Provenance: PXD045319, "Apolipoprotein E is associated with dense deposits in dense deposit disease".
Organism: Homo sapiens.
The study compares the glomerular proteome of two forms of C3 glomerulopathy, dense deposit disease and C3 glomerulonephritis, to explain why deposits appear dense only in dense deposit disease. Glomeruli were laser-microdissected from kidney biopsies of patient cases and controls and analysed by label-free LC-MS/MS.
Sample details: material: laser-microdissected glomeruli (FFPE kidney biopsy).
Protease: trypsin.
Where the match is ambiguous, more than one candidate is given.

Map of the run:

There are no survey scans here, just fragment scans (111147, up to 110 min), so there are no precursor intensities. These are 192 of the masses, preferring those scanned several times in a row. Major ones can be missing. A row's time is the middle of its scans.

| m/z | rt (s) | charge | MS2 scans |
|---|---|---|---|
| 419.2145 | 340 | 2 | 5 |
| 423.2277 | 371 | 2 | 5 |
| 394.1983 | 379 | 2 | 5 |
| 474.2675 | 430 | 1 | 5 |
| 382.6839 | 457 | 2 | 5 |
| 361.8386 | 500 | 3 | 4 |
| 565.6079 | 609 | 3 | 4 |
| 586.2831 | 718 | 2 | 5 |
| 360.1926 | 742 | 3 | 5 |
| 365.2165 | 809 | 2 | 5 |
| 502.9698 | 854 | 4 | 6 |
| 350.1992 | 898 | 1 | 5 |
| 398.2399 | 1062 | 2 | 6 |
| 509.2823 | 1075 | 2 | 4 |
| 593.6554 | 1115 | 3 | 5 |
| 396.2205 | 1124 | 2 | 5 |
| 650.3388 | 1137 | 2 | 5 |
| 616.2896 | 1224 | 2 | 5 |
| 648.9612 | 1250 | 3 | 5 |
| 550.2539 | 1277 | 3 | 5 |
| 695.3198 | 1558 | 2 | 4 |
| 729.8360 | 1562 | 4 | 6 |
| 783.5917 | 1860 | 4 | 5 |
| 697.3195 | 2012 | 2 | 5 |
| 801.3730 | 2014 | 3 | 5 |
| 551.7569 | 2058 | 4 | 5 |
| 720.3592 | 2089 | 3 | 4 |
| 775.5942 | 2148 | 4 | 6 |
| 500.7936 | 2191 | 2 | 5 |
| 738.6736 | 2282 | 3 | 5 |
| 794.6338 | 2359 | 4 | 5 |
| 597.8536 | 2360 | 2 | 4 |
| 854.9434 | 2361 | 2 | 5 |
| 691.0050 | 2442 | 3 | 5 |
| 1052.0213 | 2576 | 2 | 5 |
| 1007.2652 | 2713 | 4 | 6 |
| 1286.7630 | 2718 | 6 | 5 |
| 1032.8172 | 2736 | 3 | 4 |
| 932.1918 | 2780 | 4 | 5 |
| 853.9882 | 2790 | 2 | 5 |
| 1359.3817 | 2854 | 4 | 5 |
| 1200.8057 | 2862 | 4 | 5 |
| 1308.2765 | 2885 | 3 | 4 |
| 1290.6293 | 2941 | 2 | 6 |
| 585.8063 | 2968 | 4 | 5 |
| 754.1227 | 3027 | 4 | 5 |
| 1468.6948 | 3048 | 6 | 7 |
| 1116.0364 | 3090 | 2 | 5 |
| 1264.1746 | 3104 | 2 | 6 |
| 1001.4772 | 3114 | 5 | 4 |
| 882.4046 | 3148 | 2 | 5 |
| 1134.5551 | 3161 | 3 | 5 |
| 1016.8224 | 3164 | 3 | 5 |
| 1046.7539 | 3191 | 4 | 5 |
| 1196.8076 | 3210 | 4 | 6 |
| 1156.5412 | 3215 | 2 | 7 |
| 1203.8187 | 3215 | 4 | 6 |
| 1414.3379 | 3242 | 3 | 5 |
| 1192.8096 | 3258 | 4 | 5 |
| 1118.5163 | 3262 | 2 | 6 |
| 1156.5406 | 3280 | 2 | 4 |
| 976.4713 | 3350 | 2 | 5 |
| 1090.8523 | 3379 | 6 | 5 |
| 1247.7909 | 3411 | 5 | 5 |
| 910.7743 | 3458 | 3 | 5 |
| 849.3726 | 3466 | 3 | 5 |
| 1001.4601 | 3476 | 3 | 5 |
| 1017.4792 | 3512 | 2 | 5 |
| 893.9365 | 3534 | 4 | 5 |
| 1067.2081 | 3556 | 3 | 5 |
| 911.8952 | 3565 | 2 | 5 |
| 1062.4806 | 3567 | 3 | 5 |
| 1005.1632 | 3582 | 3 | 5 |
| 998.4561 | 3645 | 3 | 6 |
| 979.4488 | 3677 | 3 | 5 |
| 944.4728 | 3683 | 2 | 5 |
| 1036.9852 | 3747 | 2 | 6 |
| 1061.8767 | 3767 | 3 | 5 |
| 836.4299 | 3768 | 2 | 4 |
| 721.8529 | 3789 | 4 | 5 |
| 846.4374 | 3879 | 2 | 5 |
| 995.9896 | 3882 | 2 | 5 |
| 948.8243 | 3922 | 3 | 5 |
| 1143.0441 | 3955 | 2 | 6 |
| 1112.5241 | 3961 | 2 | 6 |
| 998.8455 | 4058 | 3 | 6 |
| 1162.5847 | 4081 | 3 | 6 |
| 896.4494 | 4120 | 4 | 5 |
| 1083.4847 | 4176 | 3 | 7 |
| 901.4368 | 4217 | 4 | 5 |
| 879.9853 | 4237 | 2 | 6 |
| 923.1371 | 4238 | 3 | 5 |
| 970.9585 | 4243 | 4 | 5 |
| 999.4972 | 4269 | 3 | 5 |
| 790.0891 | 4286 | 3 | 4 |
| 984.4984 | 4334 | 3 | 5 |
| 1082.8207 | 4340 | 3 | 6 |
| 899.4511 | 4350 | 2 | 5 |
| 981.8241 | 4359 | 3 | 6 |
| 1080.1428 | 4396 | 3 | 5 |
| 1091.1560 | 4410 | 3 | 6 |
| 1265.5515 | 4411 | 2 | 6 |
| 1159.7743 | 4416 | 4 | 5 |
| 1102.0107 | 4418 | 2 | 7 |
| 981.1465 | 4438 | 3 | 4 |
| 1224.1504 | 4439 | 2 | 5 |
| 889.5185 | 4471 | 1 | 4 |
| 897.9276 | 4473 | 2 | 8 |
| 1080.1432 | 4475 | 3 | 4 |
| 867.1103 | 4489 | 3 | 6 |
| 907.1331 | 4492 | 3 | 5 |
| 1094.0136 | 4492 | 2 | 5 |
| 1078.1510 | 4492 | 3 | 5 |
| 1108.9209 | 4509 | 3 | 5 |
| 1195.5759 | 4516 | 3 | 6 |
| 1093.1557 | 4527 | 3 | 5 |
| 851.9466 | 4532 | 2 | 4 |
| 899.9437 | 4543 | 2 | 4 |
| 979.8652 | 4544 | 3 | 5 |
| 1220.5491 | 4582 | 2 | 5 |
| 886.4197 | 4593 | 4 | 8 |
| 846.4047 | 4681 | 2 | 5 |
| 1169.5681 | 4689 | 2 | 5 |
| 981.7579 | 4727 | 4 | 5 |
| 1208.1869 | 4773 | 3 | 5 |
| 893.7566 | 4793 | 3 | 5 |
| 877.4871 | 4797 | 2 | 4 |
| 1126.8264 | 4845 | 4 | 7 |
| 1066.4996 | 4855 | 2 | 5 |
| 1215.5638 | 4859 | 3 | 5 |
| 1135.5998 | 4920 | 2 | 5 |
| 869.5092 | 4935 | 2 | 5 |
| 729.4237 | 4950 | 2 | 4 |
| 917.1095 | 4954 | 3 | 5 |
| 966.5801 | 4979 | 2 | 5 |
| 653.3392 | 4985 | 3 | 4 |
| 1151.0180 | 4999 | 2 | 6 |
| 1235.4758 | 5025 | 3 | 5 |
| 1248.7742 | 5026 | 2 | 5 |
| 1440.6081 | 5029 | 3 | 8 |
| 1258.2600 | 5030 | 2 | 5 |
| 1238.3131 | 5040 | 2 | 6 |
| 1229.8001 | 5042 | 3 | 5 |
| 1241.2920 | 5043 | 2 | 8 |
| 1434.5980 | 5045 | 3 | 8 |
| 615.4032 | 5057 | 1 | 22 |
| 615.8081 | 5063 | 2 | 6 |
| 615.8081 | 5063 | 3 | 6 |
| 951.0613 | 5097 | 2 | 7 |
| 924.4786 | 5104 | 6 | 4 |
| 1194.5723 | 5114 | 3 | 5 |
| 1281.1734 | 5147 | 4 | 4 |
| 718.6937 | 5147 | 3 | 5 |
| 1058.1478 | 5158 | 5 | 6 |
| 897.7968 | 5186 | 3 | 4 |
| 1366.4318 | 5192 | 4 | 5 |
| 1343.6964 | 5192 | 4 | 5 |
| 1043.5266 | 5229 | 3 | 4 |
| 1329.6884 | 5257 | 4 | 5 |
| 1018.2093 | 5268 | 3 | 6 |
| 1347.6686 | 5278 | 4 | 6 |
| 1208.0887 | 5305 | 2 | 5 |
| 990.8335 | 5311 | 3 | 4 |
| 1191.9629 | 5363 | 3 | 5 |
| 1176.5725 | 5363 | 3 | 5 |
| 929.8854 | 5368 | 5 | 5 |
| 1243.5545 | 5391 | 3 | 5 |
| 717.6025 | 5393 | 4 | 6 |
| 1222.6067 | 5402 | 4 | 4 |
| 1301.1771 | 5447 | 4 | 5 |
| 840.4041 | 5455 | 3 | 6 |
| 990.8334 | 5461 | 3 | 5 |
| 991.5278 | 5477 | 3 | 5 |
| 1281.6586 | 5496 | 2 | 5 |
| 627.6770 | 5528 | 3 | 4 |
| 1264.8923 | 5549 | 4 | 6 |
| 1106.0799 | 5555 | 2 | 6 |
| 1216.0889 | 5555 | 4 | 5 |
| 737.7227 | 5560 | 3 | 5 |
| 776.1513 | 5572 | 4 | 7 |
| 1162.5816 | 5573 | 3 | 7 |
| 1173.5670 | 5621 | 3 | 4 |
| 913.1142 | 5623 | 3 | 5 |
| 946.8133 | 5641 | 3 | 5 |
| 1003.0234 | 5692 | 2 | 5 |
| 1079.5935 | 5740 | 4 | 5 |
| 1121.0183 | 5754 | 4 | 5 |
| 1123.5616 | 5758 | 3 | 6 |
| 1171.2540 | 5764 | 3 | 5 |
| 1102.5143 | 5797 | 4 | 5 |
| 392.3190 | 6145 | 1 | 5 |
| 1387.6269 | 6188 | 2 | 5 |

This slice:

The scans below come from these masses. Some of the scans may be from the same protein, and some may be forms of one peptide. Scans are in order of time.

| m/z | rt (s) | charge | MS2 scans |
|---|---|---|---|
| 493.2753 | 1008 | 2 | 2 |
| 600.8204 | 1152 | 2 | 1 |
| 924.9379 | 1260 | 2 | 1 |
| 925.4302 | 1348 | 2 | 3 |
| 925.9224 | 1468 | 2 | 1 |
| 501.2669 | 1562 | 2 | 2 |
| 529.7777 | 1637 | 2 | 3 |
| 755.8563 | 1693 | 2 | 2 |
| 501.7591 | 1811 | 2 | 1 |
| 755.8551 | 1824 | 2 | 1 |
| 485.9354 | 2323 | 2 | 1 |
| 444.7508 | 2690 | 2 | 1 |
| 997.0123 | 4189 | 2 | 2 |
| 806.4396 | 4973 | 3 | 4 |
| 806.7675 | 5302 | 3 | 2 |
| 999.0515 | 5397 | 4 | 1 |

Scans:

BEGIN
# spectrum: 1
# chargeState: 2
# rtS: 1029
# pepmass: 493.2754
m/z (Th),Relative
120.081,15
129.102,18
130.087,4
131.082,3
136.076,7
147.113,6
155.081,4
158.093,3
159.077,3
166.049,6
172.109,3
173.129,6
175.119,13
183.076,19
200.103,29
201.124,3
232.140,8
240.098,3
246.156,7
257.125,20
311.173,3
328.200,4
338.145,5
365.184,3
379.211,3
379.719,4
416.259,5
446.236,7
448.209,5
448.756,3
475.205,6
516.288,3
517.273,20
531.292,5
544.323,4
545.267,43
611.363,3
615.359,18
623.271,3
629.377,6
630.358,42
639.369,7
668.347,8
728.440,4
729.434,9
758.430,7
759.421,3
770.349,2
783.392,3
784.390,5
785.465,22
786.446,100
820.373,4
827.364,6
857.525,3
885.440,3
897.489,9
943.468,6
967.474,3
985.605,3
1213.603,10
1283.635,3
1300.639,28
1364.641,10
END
Possible sequences:
1. AQGVLAAQ(+0.98)AR: 0.98
Protein: Laminin subunit beta-2 (LAMB2, P55268)
Peaks accounted for: {"y1-17": 158.093, "a2": 172.109, "y1": 175.119, "b2-17": 183.076, "b2": 200.103, "b3-17": 240.098, "y2": 246.156, "b3": 257.125, "y4": 446.236, "y5": 517.273, "y6": 630.358, "y8": 786.446}

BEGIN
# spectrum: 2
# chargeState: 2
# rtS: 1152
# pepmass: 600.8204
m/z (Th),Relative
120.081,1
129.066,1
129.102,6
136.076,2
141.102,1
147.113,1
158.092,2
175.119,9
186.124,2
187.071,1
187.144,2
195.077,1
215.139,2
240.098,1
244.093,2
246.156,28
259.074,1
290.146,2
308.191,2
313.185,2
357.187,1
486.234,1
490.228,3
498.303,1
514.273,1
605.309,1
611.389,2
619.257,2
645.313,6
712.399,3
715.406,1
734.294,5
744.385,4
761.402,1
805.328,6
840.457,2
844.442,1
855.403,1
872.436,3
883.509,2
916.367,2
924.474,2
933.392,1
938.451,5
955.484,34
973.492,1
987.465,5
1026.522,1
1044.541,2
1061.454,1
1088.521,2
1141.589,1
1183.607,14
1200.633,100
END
Possible sequences:
1. RAEQ(+0.98)LLQDAR: 0.99
Protein: Laminin subunit beta-2 (LAMB2, P55268)
Peaks accounted for: {"y1-17": 158.092, "y1": 175.119, "y2": 246.156, "b3": 357.187, "b4": 486.234, "b6": 712.399, "y6": 715.406, "b7": 840.457, "y7": 844.442, "b8-17": 938.451, "b8": 955.484, "y8": 973.492, "b9": 1026.522, "y9": 1044.541, "prec": 1200.633}

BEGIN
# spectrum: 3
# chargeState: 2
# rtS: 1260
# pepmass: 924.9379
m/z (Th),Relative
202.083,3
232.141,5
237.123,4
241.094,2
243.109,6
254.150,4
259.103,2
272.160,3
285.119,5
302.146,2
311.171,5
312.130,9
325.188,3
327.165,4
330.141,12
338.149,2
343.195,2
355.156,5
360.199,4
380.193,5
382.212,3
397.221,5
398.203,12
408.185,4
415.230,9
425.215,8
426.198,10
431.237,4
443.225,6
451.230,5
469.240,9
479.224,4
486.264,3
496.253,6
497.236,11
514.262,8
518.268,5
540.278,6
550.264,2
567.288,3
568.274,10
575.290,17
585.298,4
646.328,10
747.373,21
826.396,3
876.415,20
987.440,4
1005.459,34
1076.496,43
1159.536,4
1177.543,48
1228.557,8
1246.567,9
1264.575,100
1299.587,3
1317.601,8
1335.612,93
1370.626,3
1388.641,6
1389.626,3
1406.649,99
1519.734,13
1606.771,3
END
Possible sequences:
1. AGNSLAASTAEETAGSAQGR: 0.99
Protein: Laminin subunit beta-2 (LAMB2, P55268)
Peaks accounted for: {"int NS": 202.083, "y2": 232.141, "int GNS-18": 241.094, "b3": 243.109, "int SLA-18": 254.150, "int GNS": 259.103, "int SLA": 272.160, "a4": 302.146, "b4-18": 312.130, "b4": 330.141, "int SLAA": 343.195, "y3": 360.199, "a5": 415.230, "b5-18": 425.215, "b5-17": 426.198, "y4": 431.237, "b5": 443.225, "a6": 486.264, "b6-18": 496.253, "b6-17": 497.236, "b6": 514.262, "y5": 518.268, "b7-18": 567.288, "b7-17": 568.274, "y6": 575.290, "b7": 585.298, "y7": 646.328, "y8": 747.373, "y9": 876.415, "y10-18": 987.440, "y10": 1005.459, "y11": 1076.496, "y12-18": 1159.536, "y12": 1177.543, "y13-18": 1246.567, "y13": 1264.575, "y14-18": 1317.601, "y14": 1335.612, "y15-18": 1388.641, "y15-17": 1389.626, "y15": 1406.649, "y16": 1519.734, "y17": 1606.771}

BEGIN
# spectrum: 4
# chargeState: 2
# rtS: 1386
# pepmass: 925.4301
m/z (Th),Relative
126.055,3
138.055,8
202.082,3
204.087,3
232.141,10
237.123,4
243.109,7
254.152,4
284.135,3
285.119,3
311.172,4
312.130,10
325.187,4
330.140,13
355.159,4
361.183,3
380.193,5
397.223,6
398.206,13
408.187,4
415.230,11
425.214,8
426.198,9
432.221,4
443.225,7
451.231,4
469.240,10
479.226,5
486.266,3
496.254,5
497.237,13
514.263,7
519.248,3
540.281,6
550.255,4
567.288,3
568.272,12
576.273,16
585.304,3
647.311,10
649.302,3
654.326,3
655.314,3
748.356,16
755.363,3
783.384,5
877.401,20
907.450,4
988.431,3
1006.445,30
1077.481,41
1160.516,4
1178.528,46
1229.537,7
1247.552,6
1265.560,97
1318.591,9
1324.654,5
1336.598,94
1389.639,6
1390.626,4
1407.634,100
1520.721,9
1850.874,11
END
Relative to scan 3, the neutral mass is about 0.98 Da heavier. Shared peaks include that scan's b3, b4, b5, b6, b7 and y2. Moved by the same mass: that scan's y3 to 361.183, y4 to 432.221, y5 to 519.248, y6 to 576.273, y7 to 647.311.
Possible sequences:
1. AGNSLAASTAEETAGSAQ(+0.98)GR: 0.99
Protein: Laminin subunit beta-2 (LAMB2, P55268)
Peaks accounted for: {"int NS": 202.082, "y2": 232.141, "b3": 243.109, "b4-18": 312.130, "b4": 330.140, "y3": 361.183, "a5": 415.230, "b5-18": 425.214, "b5-17": 426.198, "y4": 432.221, "b5": 443.225, "a6": 486.266, "b6-18": 496.254, "b6-17": 497.237, "b6": 514.263, "y5": 519.248, "b7-18": 567.288, "b7-17": 568.272, "y6": 576.273, "b7": 585.304, "y7": 647.311, "b8-18": 654.326, "y8": 748.356, "b9-18": 755.363, "y9": 877.401, "y10-18": 988.431, "y10": 1006.445, "y11": 1077.481, "y12-18": 1160.516, "y12": 1178.528, "y13-18": 1247.552, "y13": 1265.560, "y14-18": 1318.591, "y14": 1336.598, "y15": 1407.634, "y16": 1520.721}

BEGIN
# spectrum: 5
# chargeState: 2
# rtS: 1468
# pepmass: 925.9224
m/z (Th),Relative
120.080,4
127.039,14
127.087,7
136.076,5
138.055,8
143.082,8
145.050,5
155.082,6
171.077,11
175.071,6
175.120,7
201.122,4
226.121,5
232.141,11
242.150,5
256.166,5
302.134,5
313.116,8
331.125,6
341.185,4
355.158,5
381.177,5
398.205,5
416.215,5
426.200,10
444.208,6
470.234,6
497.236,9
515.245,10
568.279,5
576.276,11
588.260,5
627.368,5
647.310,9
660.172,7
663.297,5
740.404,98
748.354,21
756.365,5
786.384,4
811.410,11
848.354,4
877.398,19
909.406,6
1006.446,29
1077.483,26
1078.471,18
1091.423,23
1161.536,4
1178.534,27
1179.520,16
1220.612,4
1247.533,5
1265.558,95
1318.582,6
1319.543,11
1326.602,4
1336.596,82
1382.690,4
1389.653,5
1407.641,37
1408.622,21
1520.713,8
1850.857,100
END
Relative to scan 4, the neutral mass is about 0.98 Da heavier. Shared peaks include scan 4's y9, y10, y11, y12, y13, y14, y15 and y16. Shifted by that mass: scan 4's b4 to 331.125, b5 to 444.208, b6 to 515.245.
Possible sequences:
1. AGN(+0.98)SLAASTAEETAGSAQ(+0.98)GR: 0.95
Protein: Laminin subunit beta-2 (LAMB2, P55268)
Peaks accounted for: {"int AA": 143.082, "y1": 175.120, "int SL": 201.122, "y2": 232.141, "int LAA": 256.166, "int TAE": 302.134, "b4-18": 313.116, "b4": 331.125, "a5": 416.215, "b5-18": 426.200, "b5": 444.208, "b6-18": 497.236, "b6": 515.245, "b7-18": 568.279, "y6": 576.276, "y7": 647.310, "y8": 748.354, "b9-18": 756.365, "y9": 877.398, "y10": 1006.446, "y11": 1077.483, "y12": 1178.534, "y13-18": 1247.533, "y13": 1265.558, "y14-18": 1318.582, "y14": 1336.596, "y15": 1407.641, "y16": 1520.713}

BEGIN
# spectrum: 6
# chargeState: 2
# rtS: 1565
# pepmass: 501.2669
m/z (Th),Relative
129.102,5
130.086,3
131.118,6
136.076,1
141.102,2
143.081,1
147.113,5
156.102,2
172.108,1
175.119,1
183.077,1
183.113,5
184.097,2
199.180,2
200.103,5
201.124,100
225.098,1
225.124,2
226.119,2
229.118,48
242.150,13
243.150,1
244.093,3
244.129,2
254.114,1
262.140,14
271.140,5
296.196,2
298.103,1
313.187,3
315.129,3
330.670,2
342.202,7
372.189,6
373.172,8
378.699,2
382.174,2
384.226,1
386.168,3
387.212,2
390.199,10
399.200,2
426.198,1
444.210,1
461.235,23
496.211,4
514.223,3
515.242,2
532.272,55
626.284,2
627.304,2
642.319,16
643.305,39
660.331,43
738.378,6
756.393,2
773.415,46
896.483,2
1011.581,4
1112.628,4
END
Possible sequences:
1. DLLQAAQDK: 0.99
Protein: Laminin subunit beta-2 (LAMB2, P55268)
Peaks accounted for: {"y1-18": 129.102, "y1-17": 130.086, "int AA": 143.081, "y1": 147.113, "int QA-28": 172.108, "int QA": 200.103, "a2": 201.124, "b2": 229.118, "int LQ": 242.150, "int QD": 244.093, "y2-18": 244.129, "y2": 262.140, "int QAA": 271.140, "int LQA": 313.187, "int AQD": 315.129, "y6^2": 330.670, "b3": 342.202, "y3-18": 372.189, "y3-17": 373.172, "y7-17^2": 378.699, "int LQAA": 384.226, "int AAQD": 386.168, "y7^2": 387.212, "y3": 390.199, "int QAAQ": 399.200, "y4-17": 444.210, "y4": 461.235, "y5-17": 515.242, "y5": 532.272, "y6-18": 642.319, "y6-17": 643.305, "y6": 660.331, "y7-17": 756.393, "y7": 773.415}

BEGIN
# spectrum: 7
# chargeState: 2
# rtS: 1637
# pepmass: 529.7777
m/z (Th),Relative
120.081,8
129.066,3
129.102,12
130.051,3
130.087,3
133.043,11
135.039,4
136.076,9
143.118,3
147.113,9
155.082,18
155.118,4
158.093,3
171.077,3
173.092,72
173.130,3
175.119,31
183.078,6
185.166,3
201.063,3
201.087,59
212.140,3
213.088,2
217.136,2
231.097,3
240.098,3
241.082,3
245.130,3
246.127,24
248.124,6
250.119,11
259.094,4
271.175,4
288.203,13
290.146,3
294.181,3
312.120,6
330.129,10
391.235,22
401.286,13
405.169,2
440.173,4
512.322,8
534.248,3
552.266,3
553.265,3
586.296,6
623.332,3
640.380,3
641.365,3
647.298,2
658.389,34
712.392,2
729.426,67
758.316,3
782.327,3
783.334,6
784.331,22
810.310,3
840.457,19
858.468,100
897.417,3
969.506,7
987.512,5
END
Possible sequences:
1. AQ(+0.98)EAEQLLR: 0.99
Protein: Laminin subunit beta-2 (LAMB2, P55268)
Peaks accounted for: {"y1-17": 158.093, "a2": 173.092, "y1": 175.119, "b2-18": 183.078, "b2": 201.087, "int Q(+0.98)E-28": 231.097, "int Q(+0.98)E-18": 241.082, "int Q(+0.98)E": 259.094, "y2-17": 271.175, "y2": 288.203, "b3-18": 312.120, "b3": 330.129, "y3": 401.286, "y4-17": 512.322, "y5-18": 640.380, "y5-17": 641.365, "y5": 658.389, "y6-17": 712.392, "y6": 729.426, "y7-18": 840.457, "y7": 858.468, "y8-18": 969.506, "y8": 987.512}

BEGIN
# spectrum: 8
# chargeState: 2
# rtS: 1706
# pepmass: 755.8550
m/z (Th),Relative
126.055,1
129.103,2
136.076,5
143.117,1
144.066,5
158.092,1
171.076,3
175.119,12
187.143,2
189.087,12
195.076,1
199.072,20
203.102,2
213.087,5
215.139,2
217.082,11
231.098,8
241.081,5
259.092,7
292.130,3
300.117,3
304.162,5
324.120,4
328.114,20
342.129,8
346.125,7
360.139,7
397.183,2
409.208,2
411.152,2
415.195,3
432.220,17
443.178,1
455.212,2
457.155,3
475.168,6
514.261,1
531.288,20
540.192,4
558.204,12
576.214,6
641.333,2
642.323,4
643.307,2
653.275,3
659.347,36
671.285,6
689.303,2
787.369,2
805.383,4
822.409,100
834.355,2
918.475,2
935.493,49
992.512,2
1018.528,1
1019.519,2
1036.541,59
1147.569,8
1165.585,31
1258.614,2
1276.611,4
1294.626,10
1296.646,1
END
Possible sequences:
1. DTEQ(+0.98)TLYQVQER: 0.99
Protein: Laminin subunit beta-2 (LAMB2, P55268)
Peaks accounted for: {"imm. Y": 136.076, "y1-17": 158.092, "y1": 175.119, "int TL-28": 187.143, "a2": 189.087, "b2-18": 199.072, "int TE-28": 203.102, "int TE-18": 213.087, "int TL": 215.139, "b2": 217.082, "int TE": 231.098, "int EQ(+0.98)-18": 241.081, "int EQ(+0.98)": 259.092, "int YQ": 292.130, "y2": 304.162, "b3-18": 328.114, "int TEQ(+0.98)-18": 342.129, "b3": 346.125, "int TEQ(+0.98)": 360.139, "y3-17": 415.195, "y3": 432.220, "b4-18": 457.155, "b4": 475.168, "y4-17": 514.261, "y4": 531.288, "b5-18": 558.204, "b5": 576.214, "y5-18": 641.333, "y5-17": 642.323, "y5": 659.347, "b6-18": 671.285, "b6": 689.303, "y6-17": 805.383, "y6": 822.409, "b7-18": 834.355, "y7-17": 918.475, "y7": 935.493, "y8-18": 1018.528, "y8-17": 1019.519, "y8": 1036.541, "y9-18": 1147.569, "y9": 1165.585, "y10-18": 1276.611, "y10": 1294.626}

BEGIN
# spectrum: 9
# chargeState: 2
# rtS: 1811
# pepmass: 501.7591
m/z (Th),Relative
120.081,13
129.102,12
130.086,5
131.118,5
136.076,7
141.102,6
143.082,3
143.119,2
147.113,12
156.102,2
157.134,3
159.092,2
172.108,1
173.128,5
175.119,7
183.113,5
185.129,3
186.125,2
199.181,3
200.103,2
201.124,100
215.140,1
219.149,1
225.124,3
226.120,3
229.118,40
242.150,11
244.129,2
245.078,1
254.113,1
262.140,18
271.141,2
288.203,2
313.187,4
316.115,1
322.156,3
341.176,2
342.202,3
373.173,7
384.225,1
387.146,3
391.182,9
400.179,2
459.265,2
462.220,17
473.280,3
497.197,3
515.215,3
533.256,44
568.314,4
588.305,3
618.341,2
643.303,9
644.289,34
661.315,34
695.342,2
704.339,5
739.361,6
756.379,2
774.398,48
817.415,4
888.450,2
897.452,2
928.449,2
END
Compared with scan 6, this peptide measures about 0.98 Da heavier. The peaks in common include scan 6's b2, b3, y1 and y2. Moved by the same mass: that scan's y3 to 391.182, y4 to 462.220, y5 to 533.256, y6 to 661.315, y7 to 774.398.
Possible sequences:
1. DLLQAAQ(+0.98)DK: 0.99
Protein: Laminin subunit beta-2 (LAMB2, P55268)
Peaks accounted for: {"y1-18": 129.102, "y1-17": 130.086, "int AA": 143.082, "y1": 147.113, "int QA-28": 172.108, "int QA": 200.103, "a2": 201.124, "b2": 229.118, "int LQ": 242.150, "y2-18": 244.129, "int Q(+0.98)D": 245.078, "y2": 262.140, "int QAA": 271.141, "int LQA": 313.187, "int AQ(+0.98)D": 316.115, "y6-18^2": 322.156, "b3": 342.202, "y3-18": 373.173, "int LQAA": 384.225, "y3": 391.182, "y4": 462.220, "y5": 533.256, "y6-18": 643.303, "y6-17": 644.289, "y6": 661.315, "y7": 774.398}

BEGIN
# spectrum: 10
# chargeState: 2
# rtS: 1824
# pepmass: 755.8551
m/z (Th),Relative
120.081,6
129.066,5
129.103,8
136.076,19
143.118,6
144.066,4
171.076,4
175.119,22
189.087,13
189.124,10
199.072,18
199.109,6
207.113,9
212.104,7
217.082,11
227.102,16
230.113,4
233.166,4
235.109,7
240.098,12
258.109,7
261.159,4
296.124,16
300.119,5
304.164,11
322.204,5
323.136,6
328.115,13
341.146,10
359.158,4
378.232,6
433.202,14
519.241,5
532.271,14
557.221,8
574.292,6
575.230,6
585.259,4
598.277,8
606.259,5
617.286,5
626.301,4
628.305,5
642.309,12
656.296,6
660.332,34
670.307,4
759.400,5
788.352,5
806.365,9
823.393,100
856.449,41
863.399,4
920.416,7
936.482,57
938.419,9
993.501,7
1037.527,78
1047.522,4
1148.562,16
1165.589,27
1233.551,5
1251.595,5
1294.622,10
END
Same precursor as scan 8, but 2 min later. A modification may sit on another residue here, which would move the fragments between the two sites. Shared peaks include scan 8's b2, y1, y2, y9 and y10.
Possible sequences:
1. DTEQTLYQVQ(+0.98)ER: 0.99
Protein: Laminin subunit beta-2 (LAMB2, P55268)
Peaks accounted for: {"imm. Y": 136.076, "y1": 175.119, "a2": 189.087, "b2-18": 199.072, "int QT-18": 212.104, "b2": 217.082, "int QT": 230.113, "int EQ-18": 240.098, "int EQ": 258.109, "y2": 304.164, "b3-18": 328.115, "int TEQ-18": 341.146, "int TEQ": 359.158, "y3": 433.202, "y4": 532.271, "b5-18": 557.221, "y9-18^2": 574.292, "b5": 575.230, "y5": 660.332, "b6-18": 670.307, "y6-17": 806.365, "y6": 823.393, "y7": 936.482, "y8": 1037.527, "y9-17": 1148.562, "y9": 1165.589, "y10": 1294.622}

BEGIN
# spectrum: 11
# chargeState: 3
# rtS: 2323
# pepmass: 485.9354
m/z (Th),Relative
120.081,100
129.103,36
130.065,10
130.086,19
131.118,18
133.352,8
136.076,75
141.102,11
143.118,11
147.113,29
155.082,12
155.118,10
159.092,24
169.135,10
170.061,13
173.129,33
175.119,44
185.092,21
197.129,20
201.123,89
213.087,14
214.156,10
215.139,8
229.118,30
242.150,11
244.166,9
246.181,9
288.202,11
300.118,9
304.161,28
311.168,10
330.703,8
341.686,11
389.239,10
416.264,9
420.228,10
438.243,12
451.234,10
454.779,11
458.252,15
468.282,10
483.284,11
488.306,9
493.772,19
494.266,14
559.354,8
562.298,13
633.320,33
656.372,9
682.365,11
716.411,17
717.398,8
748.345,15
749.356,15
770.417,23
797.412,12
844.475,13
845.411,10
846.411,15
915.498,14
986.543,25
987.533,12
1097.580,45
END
Against scan 6, the neutral mass is about 454.27 Da heavier. Shared peaks include scan 6's b2. Moved by the same mass: scan 6's y2 to 716.411 (y5 here), y3 to 844.475 (y6 here), y4 to 915.498 (y7 here), y5 to 986.543 (y8 here).
Possible sequences:
1. DLLQAAQDK(+57.02)LQR: 0.65
2. DLLQAAQD(+57.02)KLQR: 0.05
These differ only in where the modification sits.
Protein: Laminin subunit beta-2 (LAMB2, P55268), if the peptide is right
Fragments explained for the first candidate: {"y1": 175.119, "a2": 201.123, "b2": 229.118, "y3": 416.264, "y7^2": 458.252, "y8^2": 493.772, "y5": 716.411, "y6": 844.475, "y7": 915.498, "y8": 986.543, "y9-17": 1097.580}

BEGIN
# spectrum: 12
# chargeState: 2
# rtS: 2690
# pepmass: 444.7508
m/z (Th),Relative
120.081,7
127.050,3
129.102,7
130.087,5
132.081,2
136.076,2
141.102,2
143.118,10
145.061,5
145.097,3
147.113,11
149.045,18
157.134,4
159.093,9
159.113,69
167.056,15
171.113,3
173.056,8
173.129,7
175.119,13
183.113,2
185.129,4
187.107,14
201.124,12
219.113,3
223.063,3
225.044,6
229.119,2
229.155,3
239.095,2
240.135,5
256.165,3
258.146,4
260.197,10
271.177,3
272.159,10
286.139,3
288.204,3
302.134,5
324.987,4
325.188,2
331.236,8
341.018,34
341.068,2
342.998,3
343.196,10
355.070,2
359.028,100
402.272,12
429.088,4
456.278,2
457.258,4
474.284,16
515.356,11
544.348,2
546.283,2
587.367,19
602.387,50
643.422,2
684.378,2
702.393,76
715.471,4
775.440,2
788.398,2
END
Possible sequences:
1. SVDIWLR: 0.99
Protein: Poliovirus receptor (PVR, P15151)
Peaks accounted for: {"imm. W": 159.093, "a2": 159.113, "y1": 175.119, "b2": 187.107, "y2-17": 271.177, "y2": 288.204, "b3": 302.134, "y3-17": 457.258, "y3": 474.284, "y4": 587.367, "y5-18": 684.378, "y5": 702.393}

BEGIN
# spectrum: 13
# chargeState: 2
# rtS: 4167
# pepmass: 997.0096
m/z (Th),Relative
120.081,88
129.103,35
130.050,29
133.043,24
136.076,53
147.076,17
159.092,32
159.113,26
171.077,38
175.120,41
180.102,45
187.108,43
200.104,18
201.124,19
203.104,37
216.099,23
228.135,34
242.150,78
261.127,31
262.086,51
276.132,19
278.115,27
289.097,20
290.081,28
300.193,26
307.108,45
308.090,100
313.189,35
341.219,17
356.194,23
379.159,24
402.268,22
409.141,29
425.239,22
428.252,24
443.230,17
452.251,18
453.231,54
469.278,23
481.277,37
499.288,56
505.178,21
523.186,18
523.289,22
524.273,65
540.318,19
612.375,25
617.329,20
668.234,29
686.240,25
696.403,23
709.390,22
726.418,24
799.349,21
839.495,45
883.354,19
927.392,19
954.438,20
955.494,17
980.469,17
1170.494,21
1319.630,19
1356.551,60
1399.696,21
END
Possible sequences:
1. SVLQAINLQVQIYNTC(+57.02)Q(+0.98): 0.50
2. SVLQAINLQVQIYN(+0.98)TC(+57.02)Q: 0.40
These differ only in where the modification sits.
Protein: Laminin subunit beta-2 (LAMB2, P55268)
Fragments explained for the first candidate: {"y1-18": 130.050, "imm. C(cam)": 133.043, "imm. Y": 136.076, "a2": 159.113, "b2": 187.108, "y2-18": 290.081, "b3": 300.193, "y2": 308.090, "int LQA": 313.189, "int VLQ": 341.219, "int NLQ": 356.194, "y3": 409.141, "b4": 428.252, "int INLQ": 469.278, "b5-18": 481.277, "b5": 499.288, "y4-18": 505.178, "y4": 523.186, "b6": 612.375, "y5-18": 668.234, "y5": 686.240, "b7-17": 709.390, "b7": 726.418, "b8": 839.495, "y7": 927.392}

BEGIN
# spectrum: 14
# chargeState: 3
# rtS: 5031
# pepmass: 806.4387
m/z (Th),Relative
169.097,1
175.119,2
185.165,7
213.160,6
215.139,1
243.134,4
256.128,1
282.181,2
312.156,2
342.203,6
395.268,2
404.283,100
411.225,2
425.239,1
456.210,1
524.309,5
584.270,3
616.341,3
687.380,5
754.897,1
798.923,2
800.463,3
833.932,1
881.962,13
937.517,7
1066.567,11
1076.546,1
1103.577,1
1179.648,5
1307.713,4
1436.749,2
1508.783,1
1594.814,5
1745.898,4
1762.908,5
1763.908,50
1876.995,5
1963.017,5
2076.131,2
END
Possible sequences:
1. VLELSIPASAEQIQ(+0.98)HLAGAIAER: 0.98
Protein: Laminin subunit beta-2 (LAMB2, P55268)
Peaks accounted for: {"y1": 175.119, "a2": 185.165, "b2": 213.160, "int PAS": 256.128, "int IPA": 282.181, "b3": 342.203, "int PASAE": 456.210, "b5-18": 524.309, "int PASAEQ": 584.270, "y6": 616.341, "y7": 687.380, "y8": 800.463, "y17^2": 881.962, "y9": 937.517, "y10": 1066.567, "y11": 1179.648, "y12": 1307.713, "y13": 1436.749, "y15": 1594.814, "y17-17": 1745.898, "y17": 1762.908, "y19": 1963.017, "y20": 2076.131}

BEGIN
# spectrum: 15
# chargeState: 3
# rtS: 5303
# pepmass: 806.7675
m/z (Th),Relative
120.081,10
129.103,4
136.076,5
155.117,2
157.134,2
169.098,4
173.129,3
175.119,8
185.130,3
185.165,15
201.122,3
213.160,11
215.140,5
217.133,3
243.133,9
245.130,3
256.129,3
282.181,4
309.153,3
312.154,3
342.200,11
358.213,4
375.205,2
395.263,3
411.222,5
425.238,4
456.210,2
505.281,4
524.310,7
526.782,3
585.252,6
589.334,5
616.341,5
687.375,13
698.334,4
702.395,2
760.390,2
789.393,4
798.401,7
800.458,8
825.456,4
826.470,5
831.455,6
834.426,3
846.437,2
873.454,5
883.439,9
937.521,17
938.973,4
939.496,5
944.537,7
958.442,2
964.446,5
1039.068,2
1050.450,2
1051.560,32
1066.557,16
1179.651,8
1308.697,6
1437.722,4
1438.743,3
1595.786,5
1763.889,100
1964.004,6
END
Compared with scan 14, this peptide measures about 0.99 Da heavier. The peaks in common include that scan's b3, y1, y6, y7, y8, y9, y10 and y11. Shifted by that mass: scan 14's y12 to 1308.697, y13 to 1437.722, y15 to 1595.786, y17 to 1763.889, y19 to 1964.004.
Possible sequences:
1. VLELSIPASAEQ(+0.98)IQ(+0.98)HLAGAIAER: 0.99
Protein: Laminin subunit beta-2 (LAMB2, P55268)
Peaks accounted for: {"int LA-28": 157.134, "int PA": 169.098, "int LS-28": 173.129, "y1": 175.119, "int LA": 185.130, "a2": 185.165, "int LS": 201.122, "b2": 213.160, "int LE-28": 215.140, "int LE": 243.133, "int PAS": 256.129, "int IPA": 282.181, "b3": 342.200, "y3": 375.205, "int PASAE": 456.210, "b5-18": 524.310, "int PASAEQ(+0.98)": 585.252, "y6": 616.341, "y7": 687.375, "y15-18^2": 789.393, "y15^2": 798.401, "y8": 800.458, "y17-18^2": 873.454, "y9": 937.521, "y20^2": 1039.068, "y10": 1066.557, "y11": 1179.651, "y12": 1308.697, "y13": 1437.722, "y15": 1595.786, "y17": 1763.889, "y19": 1964.004}

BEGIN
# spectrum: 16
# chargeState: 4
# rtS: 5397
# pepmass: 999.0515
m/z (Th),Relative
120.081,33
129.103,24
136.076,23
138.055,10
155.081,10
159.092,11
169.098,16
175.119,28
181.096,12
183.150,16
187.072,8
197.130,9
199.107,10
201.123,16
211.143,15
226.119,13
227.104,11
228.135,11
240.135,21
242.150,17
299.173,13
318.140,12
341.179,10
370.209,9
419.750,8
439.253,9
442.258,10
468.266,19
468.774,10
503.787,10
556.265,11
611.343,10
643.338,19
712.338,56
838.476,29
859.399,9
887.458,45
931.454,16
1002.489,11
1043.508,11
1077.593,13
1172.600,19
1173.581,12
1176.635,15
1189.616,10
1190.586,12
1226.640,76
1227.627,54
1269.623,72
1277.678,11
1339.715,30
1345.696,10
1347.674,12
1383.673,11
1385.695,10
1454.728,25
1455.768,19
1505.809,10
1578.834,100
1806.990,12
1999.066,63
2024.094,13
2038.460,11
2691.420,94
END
Possible sequences:
1. IQANLAINPAALLPTAASQISEVKPVLPELAFPSSEHR: 0.90
Protein: WASH complex subunit 2A (WASHC2A, Q641Q2) (or a close relative)
Peaks accounted for: {"imm. F": 120.081, "y1": 175.119, "int PAA": 240.135, "b2": 242.150, "int ANL": 299.173, "int PTAA": 341.179, "int ANLA": 370.209, "int VLPE": 439.253, "b6": 611.343, "y6": 712.338, "b8": 838.476, "y7": 859.399, "y9": 1043.508, "b11": 1077.593, "y11": 1269.623, "y25^2": 1345.696, "y14": 1578.834}

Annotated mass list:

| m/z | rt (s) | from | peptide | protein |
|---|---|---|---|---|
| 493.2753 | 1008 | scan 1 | AQGVLAAQ(+0.98)AR | LAMB2 |
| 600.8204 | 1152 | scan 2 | RAEQ(+0.98)LLQDAR | LAMB2 |
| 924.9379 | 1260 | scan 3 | AGNSLAASTAEETAGSAQGR | LAMB2 |
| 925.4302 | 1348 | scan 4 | AGNSLAASTAEETAGSAQ(+0.98)GR | LAMB2 |
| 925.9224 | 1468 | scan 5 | AGN(+0.98)SLAASTAEETAGSAQ(+0.98)GR | LAMB2 |
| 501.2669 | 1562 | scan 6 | DLLQAAQDK | LAMB2 |
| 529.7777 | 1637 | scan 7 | AQ(+0.98)EAEQLLR | LAMB2 |
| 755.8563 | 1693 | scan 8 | DTEQ(+0.98)TLYQVQER | LAMB2 |
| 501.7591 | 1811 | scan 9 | DLLQAAQ(+0.98)DK | LAMB2 |
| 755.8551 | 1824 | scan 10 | DTEQTLYQVQ(+0.98)ER | LAMB2 |
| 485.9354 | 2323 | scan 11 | DLLQAAQDK(+57.02)LQR (uncertain) | LAMB2, if the peptide is right |
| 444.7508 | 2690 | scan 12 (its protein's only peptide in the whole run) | SVDIWLR | PVR (rests on one peptide) |
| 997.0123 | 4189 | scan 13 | SVLQAINLQVQIYNTC(+57.02)Q(+0.98) (site uncertain) | LAMB2 |
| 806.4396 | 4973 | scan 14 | VLELSIPASAEQIQ(+0.98)HLAGAIAER | LAMB2 |
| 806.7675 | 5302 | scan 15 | VLELSIPASAEQ(+0.98)IQ(+0.98)HLAGAIAER | LAMB2 |
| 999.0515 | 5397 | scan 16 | IQANLAINPAALLPTAASQISEVKPVLPELAFPSSEHR | WASHC2A (or a close relative) |

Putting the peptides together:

- Scans 1, 2, 3, 4, 5, 6, 7, 8, 9, 10, 13, 14 and 15: 8 peptides of Laminin subunit beta-2 (LAMB2, P55268). These scans cover residues 1540-1562, 1582-1591, 1634-1645, 1675-1703, 1721-1730, 1740-1748 and 1782-1798 of its 1798 residues. Scan 11 may belong here too.